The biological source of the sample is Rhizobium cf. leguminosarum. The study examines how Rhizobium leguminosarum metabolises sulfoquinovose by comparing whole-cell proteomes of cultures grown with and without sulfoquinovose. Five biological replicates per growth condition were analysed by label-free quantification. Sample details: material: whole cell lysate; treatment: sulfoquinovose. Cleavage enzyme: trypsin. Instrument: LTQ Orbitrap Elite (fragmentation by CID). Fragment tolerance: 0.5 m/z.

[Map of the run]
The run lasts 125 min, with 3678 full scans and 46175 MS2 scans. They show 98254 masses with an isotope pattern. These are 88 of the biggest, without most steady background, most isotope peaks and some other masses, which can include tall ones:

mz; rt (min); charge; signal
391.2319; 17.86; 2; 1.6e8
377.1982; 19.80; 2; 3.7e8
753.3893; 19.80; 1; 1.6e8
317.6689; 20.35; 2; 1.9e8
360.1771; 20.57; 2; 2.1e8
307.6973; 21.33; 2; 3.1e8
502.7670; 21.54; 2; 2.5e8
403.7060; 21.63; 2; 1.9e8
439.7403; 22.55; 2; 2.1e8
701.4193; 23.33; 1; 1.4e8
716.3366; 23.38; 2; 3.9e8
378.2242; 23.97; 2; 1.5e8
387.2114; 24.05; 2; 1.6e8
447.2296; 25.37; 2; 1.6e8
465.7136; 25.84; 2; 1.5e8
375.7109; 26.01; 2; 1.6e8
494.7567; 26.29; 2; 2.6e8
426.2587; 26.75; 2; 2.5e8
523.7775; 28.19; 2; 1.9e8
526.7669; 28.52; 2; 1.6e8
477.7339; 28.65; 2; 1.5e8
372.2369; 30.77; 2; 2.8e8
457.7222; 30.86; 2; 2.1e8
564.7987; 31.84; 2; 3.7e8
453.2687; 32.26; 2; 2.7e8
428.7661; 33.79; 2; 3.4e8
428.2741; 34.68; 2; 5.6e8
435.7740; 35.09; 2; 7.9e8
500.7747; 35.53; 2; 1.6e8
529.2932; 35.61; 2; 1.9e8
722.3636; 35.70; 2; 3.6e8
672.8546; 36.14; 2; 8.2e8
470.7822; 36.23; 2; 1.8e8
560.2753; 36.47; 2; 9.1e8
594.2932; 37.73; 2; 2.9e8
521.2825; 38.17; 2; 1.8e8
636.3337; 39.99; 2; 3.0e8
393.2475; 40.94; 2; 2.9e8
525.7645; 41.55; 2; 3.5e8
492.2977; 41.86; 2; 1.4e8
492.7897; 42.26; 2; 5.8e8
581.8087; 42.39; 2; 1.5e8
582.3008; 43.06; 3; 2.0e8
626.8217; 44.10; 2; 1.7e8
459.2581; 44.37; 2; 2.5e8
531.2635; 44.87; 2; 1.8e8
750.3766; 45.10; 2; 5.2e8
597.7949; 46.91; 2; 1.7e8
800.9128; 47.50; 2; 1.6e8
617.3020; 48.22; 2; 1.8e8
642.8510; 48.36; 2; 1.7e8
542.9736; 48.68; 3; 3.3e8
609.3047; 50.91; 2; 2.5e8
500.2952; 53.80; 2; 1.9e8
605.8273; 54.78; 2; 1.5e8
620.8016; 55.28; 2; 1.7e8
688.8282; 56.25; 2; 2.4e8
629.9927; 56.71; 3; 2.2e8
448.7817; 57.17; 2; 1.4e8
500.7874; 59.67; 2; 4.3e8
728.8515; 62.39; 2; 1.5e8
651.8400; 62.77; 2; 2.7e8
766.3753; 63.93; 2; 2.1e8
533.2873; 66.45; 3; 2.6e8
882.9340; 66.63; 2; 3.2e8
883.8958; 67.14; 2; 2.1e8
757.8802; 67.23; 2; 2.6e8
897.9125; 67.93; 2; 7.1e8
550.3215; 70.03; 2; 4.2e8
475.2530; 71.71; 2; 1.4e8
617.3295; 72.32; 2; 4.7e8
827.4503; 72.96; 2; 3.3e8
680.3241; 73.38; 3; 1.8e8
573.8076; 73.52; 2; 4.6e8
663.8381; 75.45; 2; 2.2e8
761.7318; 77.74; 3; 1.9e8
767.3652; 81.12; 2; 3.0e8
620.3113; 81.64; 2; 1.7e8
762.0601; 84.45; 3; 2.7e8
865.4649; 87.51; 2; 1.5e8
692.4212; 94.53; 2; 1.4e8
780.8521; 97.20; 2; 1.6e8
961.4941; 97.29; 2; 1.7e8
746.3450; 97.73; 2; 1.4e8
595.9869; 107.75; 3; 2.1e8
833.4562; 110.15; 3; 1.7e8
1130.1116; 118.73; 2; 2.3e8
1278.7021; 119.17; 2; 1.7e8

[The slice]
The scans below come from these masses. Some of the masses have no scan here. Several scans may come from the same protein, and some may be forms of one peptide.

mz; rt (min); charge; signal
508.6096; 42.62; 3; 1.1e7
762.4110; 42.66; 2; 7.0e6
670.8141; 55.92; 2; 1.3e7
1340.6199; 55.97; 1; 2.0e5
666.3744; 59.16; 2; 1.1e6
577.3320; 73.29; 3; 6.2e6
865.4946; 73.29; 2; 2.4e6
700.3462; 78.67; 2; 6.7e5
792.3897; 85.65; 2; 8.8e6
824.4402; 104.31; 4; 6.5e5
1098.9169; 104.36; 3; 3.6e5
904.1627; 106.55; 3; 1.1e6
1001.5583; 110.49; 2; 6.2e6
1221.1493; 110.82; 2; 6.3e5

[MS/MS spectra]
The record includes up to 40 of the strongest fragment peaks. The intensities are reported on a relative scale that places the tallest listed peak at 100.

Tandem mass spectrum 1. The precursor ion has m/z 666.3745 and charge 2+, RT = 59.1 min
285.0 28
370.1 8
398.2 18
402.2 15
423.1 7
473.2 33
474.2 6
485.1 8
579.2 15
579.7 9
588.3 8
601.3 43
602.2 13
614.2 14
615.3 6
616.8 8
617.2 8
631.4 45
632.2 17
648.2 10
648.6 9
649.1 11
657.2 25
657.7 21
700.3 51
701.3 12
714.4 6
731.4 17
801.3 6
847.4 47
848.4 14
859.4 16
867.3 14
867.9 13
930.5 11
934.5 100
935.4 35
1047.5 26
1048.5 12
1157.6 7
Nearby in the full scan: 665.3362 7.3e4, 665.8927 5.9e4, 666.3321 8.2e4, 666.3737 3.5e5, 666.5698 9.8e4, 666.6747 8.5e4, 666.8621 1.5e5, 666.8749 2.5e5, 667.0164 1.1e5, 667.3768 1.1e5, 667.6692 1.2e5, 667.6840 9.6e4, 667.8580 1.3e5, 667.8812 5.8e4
Top candidate: VGQISFVQANLR - 0.99
Explained peaks:
  285.0 b3
  370.1 a4
  398.2 b4
  402.2 y3
  473.2 y4
  474.2 y4 13C
  485.1 b5
  588.3 y10^2+
  601.3 y5
  602.2 y5 13C
  614.2 b6-18
  616.8 y11^2+
  657.2 prec-18^2+
  700.3 y6
  701.3 y6 13C
  714.4 b7-17
  731.4 b7
  847.4 y7
  848.4 y7 13C
  859.4 b8
  930.5 b9
  934.5 y8
  935.4 y8 13C
  1047.5 y9
  1048.5 y9 13C

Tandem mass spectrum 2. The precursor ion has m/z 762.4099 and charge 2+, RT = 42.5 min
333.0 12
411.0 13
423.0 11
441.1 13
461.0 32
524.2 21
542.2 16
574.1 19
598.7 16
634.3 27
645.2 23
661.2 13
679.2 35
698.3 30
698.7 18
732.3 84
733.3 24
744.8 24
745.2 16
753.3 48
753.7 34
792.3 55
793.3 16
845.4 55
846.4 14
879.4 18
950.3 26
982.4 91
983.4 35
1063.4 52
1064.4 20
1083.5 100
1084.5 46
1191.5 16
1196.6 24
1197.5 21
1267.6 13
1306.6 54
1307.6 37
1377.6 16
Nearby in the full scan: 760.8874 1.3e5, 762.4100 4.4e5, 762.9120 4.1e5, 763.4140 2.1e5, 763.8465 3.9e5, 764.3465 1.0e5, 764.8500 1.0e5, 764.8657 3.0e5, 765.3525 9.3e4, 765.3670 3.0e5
Top candidate: GAGAALTHISAIGADAK - 0.99
Explained peaks:
  333.0 y3
  423.0 b6-18 or y9^2+
  441.1 b6
  461.0 y5
  524.2 b7-18
  542.2 b7
  574.1 y6
  598.7 y12^2+
  634.3 y13^2+
  645.2 y7
  661.2 b8-18
  679.2 b8
  698.3 y15^2+
  732.3 y8
  733.3 y8 13C
  753.3 prec-18^2+
  792.3 b9
  793.3 b9 13C
  845.4 y9
  846.4 y9 13C
  879.4 b10
  950.3 b11
  982.4 y10
  983.4 y10 13C
  1063.4 b12
  1064.4 b12 13C
  1083.5 y11
  1084.5 y11 13C
  1191.5 b14
  1196.6 y12
  1197.5 y12 13C
  1267.6 y13
  1306.6 b15
  1307.6 b15 13C
  1377.6 b16

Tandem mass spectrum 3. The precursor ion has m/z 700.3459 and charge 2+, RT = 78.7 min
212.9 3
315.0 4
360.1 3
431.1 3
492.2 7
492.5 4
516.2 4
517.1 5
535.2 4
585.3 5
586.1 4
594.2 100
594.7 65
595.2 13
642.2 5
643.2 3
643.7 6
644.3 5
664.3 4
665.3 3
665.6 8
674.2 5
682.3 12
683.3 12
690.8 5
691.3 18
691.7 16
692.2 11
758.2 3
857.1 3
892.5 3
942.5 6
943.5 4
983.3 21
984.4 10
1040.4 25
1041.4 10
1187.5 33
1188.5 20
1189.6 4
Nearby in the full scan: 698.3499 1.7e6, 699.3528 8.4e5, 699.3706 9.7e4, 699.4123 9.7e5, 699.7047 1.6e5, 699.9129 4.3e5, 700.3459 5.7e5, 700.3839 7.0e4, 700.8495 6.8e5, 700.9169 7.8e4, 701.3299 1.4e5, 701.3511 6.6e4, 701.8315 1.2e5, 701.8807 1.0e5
Top candidate: IVFGPEDSFFNK - 0.99
Explained peaks:
  360.1 b3
  492.2 y8^2+
  585.3 y10-18^2+
  594.2 y10^2+
  642.2 y5
  643.7 y11^2+
  691.3 prec-18^2+
  758.2 b7
  983.3 y8
  984.4 y8 13C
  1040.4 y9
  1041.4 y9 13C
  1187.5 y10
  1188.5 y10 13C

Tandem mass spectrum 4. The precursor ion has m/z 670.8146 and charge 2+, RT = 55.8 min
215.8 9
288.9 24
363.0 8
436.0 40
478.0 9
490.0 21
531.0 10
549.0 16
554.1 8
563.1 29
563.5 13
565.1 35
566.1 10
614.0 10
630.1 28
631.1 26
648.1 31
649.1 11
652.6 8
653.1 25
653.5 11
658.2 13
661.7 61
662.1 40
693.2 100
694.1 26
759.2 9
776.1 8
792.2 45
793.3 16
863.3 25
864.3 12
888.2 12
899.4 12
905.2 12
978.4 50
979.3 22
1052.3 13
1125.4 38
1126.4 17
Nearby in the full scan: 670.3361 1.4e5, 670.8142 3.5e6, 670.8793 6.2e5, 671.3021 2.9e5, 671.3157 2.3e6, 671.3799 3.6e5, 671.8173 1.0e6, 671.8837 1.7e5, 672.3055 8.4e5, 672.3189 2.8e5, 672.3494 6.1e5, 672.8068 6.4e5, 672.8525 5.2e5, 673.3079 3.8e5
Top candidate: NTFDAVQEFGGR - 0.99
Explained peaks:
  215.8 b2
  288.9 y3
  363.0 b3
  436.0 y4
  478.0 b4
  531.0 b5-18
  549.0 b5
  554.1 y10-18^2+
  563.1 y10^2+
  565.1 y5
  566.1 y5 13C
  630.1 b6-18
  648.1 b6
  649.1 b6 13C
  661.7 prec-18^2+
  693.2 y6
  694.1 y6 13C
  759.2 b7-17
  776.1 b7
  792.2 y7
  793.3 y7 13C
  863.3 y8
  864.3 y8 13C
  888.2 b8-17
  905.2 b8
  978.4 y9
  979.3 y9 13C
  1052.3 b9
  1125.4 y10
  1126.4 y10 13C

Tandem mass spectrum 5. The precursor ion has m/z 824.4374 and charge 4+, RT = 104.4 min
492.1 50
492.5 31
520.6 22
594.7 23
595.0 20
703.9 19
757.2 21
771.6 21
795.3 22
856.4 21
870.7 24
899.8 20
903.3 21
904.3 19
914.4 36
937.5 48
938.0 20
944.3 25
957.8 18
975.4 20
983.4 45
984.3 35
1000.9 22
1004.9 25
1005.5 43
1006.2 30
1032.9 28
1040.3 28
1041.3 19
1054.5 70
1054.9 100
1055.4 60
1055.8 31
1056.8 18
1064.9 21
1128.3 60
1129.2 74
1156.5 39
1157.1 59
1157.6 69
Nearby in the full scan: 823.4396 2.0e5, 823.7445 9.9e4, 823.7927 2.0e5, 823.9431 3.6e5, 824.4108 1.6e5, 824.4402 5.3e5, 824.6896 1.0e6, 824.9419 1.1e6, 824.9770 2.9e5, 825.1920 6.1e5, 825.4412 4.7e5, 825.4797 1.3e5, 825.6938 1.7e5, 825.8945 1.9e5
Relative to scan 3, the neutral mass is about 1895.04 Da heavier. The peaks in common include scan 3's y8, y8^2+ and y9.
Top candidate: AETAILSVKPDAVIFRPSIVFGPEDSFFNK - 0.90
Explained peaks:
  492.5 y8^2+
  757.2 y6
  771.6 b22^3+
  856.4 b16^2+
  870.7 y15^2+ or y23^3+
  899.8 y24^3+
  914.4 b26^3+
  937.5 y25^3+
  944.3 y16^2+
  983.4 y8
  984.3 y8 13C
  1000.9 y17^2+
  1005.5 b19^2+
  1040.3 y9
  1041.3 y9 13C
  1054.9 b20^2+
  1128.3 b21^2+
  1157.1 b22^2+

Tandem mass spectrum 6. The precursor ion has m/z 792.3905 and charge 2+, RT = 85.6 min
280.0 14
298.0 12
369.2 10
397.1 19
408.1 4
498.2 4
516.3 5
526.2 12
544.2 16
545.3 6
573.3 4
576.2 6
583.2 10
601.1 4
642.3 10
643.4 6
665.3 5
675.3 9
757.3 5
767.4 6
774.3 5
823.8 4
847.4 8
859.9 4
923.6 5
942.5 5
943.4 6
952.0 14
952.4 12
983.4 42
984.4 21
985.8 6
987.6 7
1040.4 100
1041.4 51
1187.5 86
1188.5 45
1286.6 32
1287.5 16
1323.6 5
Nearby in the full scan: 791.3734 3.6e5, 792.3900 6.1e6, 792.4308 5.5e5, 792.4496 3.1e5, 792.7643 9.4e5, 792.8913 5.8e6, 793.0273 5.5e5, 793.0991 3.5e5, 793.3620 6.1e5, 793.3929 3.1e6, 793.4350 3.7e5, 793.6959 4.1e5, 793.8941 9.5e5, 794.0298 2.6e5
Against scan 3, the neutral mass is about 184.09 Da heavier. Shared peaks include that scan's y5, y8, y9 and y10. Moved by the same mass: scan 3's b3 to 544.2 (b5 here), b7 to 942.5 (b9 here).
Top candidate: PSIVFGPEDSFFNK - 0.99
Explained peaks:
  280.0 b3-18
  298.0 b3
  369.2 a4
  397.1 b4
  408.1 y3
  516.3 a5
  526.2 b5-18
  544.2 b5
  545.3 b5 13C
  573.3 a6
  583.2 b6-18
  642.3 y5
  757.3 y6
  942.5 b9
  983.4 y8
  984.4 y8 13C
  1040.4 y9
  1041.4 y9 13C
  1187.5 y10
  1188.5 y10 13C
  1286.6 y11
  1287.5 y11 13C
  1323.6 b12

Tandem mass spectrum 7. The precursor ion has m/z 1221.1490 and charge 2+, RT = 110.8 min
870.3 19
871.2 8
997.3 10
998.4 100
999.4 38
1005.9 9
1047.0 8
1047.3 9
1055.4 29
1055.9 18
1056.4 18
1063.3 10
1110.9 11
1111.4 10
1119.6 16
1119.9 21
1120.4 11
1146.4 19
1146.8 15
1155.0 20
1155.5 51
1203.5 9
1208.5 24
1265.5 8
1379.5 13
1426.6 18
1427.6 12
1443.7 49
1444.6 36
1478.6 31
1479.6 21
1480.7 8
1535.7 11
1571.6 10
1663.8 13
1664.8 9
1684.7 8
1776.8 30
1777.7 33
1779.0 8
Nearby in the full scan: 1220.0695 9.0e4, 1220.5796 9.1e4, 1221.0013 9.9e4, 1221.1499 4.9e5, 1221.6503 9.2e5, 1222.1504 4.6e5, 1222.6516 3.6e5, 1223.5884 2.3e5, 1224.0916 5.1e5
Top candidate: RPDLAGFLQPLGNVGQISFVQAN - 0.99
Explained peaks:
  870.3 b8
  871.2 b8 13C
  998.4 b9
  999.4 b9 13C
  1005.9 b19^2+
  1119.6 b21^2+
  1155.0 b22^2+
  1208.5 b11
  1265.5 b12
  1379.5 b13
  1426.6 y14-17
  1427.6 y14-17 13C
  1443.7 y14
  1444.6 y14 13C
  1478.6 b14
  1479.6 b14 13C
  1535.7 b15
  1571.6 y15
  1663.8 b16
  1664.8 b16 13C
  1684.7 y16
  1776.8 b17
  1777.7 b17 13C

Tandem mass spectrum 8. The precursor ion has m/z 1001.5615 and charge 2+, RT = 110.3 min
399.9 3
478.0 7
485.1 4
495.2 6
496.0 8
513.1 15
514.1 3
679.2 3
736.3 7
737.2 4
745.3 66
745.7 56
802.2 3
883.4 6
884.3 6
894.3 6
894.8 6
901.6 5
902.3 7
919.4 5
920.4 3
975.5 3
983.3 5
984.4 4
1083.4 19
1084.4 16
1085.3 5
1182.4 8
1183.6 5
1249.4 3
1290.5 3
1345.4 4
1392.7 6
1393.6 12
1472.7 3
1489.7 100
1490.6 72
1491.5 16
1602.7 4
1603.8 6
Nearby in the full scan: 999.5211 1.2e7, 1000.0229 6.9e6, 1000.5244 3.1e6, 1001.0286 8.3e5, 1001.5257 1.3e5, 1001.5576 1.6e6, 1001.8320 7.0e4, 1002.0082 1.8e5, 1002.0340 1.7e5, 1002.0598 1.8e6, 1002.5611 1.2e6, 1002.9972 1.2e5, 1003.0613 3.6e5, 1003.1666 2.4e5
Top candidate: TLANLPPLVTVFGGSGFVGR - 0.99
Explained peaks:
  399.9 b4
  478.0 y4
  485.1 a5
  495.2 b5-18
  496.0 b5-17
  513.1 b5
  514.1 b5 13C
  679.2 y7
  736.3 y8
  737.2 y8 13C
  745.3 y15^2+
  883.4 y9
  894.3 y18^2+
  902.3 b9-17
  919.4 b9
  920.4 b9 13C
  1083.4 y11
  1084.4 y11 13C
  1182.4 y12
  1183.6 y12 13C
  1392.7 y14
  1472.7 y15-17
  1489.7 y15
  1490.6 y15 13C
  1602.7 y16

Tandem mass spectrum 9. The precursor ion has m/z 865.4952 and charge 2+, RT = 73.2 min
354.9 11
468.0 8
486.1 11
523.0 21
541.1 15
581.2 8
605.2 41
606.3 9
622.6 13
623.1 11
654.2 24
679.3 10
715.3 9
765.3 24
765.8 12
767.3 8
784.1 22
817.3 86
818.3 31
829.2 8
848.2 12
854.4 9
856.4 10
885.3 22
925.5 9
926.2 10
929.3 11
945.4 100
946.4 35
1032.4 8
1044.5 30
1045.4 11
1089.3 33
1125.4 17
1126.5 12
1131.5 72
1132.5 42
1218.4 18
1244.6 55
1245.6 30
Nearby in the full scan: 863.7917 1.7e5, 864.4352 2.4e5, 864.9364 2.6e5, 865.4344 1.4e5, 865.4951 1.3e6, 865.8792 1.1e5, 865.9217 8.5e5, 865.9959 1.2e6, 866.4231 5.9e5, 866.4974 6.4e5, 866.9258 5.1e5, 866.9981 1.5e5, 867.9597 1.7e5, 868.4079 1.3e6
Top candidate: AETAILSVKPDAVIFR - 0.99
Explained peaks:
  354.9 b4-18
  468.0 b5-18
  486.1 b5
  581.2 b6-18
  605.2 y5
  606.3 y5 13C
  679.3 y12^2+
  715.3 y13^2+
  765.3 y14^2+
  767.3 b8-18
  817.3 y7
  818.3 y7 13C
  856.4 prec-18^2+
  945.4 y8
  946.4 y8 13C
  1044.5 y9
  1045.4 y9 13C
  1125.4 b11
  1126.5 b11 13C
  1131.5 y10
  1132.5 y10 13C
  1244.6 y11
  1245.6 y11 13C

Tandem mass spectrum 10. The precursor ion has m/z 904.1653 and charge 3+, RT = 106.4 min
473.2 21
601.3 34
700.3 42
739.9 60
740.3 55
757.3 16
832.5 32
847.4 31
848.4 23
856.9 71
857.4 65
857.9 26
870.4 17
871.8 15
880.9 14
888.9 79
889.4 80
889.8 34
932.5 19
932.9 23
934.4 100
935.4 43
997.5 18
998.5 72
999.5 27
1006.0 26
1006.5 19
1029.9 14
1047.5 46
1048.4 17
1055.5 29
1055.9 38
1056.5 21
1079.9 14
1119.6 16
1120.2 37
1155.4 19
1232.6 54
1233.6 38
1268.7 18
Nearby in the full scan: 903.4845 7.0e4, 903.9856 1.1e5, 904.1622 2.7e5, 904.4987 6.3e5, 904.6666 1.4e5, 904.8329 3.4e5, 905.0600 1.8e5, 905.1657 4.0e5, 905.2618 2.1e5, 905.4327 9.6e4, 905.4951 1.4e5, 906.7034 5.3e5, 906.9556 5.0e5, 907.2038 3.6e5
Compared with scan 7, the neutral mass is about 269.19 Da heavier. Recurring here: that scan's b8, b9, b19^2+, b21^2+ and b22^2+.
Top candidate: RPDLAGFLQPLGNVGQISFVQANLR - 0.99
Explained peaks:
  473.2 y4
  601.3 y5
  700.3 y6
  739.9 b14^2+
  757.3 b7
  832.5 b16^2+
  847.4 y7
  856.9 y16^2+
  870.4 b8
  889.4 b17^2+
  932.9 b18^2+
  934.4 y8
  935.4 y8 13C
  997.5 b19-17^2+ or b19-18^2+
  998.5 b9
  999.5 b9 13C
  1006.0 b19^2+
  1047.5 y9
  1048.4 y9 13C
  1055.9 b20^2+
  1079.9 y20^2+
  1119.6 b21^2+
  1155.4 b22^2+
  1232.6 y11
  1233.6 y11 13C
  1268.7 b24^2+ or y24-18^2+

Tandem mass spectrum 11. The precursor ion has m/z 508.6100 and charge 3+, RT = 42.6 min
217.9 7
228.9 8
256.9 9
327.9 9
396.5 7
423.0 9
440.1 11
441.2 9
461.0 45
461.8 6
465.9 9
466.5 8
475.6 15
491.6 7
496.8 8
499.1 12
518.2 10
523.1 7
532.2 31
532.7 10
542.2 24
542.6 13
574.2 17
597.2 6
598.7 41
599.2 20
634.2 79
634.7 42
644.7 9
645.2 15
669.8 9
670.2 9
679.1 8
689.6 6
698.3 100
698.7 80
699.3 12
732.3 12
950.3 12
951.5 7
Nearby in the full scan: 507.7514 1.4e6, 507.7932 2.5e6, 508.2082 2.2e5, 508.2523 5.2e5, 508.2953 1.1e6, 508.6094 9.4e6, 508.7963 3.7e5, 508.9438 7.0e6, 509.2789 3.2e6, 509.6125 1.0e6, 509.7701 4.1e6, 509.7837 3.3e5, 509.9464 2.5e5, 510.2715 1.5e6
Same neutral mass as scan 2, at another charge and at about the same time. The peaks in common include scan 2's b11, y5, y6, y7, y8, y12^2+, y13^2+ and y15^2+.
Top candidate: GAGAALTHISAIGADAK - 0.99
Explained peaks:
  217.9 y2
  228.9 a4
  256.9 b4
  327.9 b5
  396.5 b9^2+
  423.0 b6-18 or y9^2+
  440.1 b10^2+
  461.0 y5
  465.9 y15^3+
  475.6 b11^2+
  491.6 y10^2+
  523.1 b12-18^2+
  532.2 b12^2+
  542.6 y11^2+
  574.2 y6
  598.7 y12^2+
  634.2 y13^2+
  644.7 b15-18^2+
  645.2 y7
  670.2 y14^2+
  679.1 b8
  698.3 y15^2+
  732.3 y8
  950.3 b11

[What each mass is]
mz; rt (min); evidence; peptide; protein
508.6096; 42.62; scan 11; GAGAALTHISAIGADAK; Complex I NDUFA9 subunit family protein (A0A7Y2W4K9)
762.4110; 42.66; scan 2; GAGAALTHISAIGADAK; Complex I NDUFA9 subunit family protein (A0A7Y2W4K9)
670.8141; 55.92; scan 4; NTFDAVQEFGGR; Complex I NDUFA9 subunit family protein (A0A7Y2W4K9)
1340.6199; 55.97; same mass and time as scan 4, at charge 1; NTFDAVQEFGGR; Complex I NDUFA9 subunit family protein (A0A7Y2W4K9)
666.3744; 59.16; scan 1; VGQISFVQANLR; Complex I NDUFA9 subunit family protein (A0A7Y2W4K9)
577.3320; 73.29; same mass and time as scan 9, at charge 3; AETAILSVKPDAVIFR; Complex I NDUFA9 subunit family protein (A0A7Y2W4K9)
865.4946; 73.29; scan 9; AETAILSVKPDAVIFR; Complex I NDUFA9 subunit family protein (A0A7Y2W4K9)
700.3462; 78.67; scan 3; IVFGPEDSFFNK; Complex I NDUFA9 subunit family protein (A0A7Y2W4K9)
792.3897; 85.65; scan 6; PSIVFGPEDSFFNK; Complex I NDUFA9 subunit family protein (A0A7Y2W4K9)
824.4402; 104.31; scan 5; AETAILSVKPDAVIFRPSIVFGPEDSFFNK; Complex I NDUFA9 subunit family protein (A0A7Y2W4K9)
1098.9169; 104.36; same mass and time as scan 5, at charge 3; AETAILSVKPDAVIFRPSIVFGPEDSFFNK; Complex I NDUFA9 subunit family protein (A0A7Y2W4K9)
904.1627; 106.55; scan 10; RPDLAGFLQPLGNVGQISFVQANLR; Complex I NDUFA9 subunit family protein (A0A7Y2W4K9)
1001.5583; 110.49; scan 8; TLANLPPLVTVFGGSGFVGR; Complex I NDUFA9 subunit family protein (A0A7Y2W4K9)
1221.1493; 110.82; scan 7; RPDLAGFLQPLGNVGQISFVQAN; Complex I NDUFA9 subunit family protein (A0A7Y2W4K9)

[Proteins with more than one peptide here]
- Scans 1, 2, 3, 4, 5, 6, 7, 8, 9, 10 and 11: 10 peptides of Complex I NDUFA9 subunit family protein (HLI17_08275, A0A7Y2W4K9, Rhizobium laguerreae). These scans cover residues 2-21, 40-64, 92-103, 111-127 and 139-168 of its 326 residues.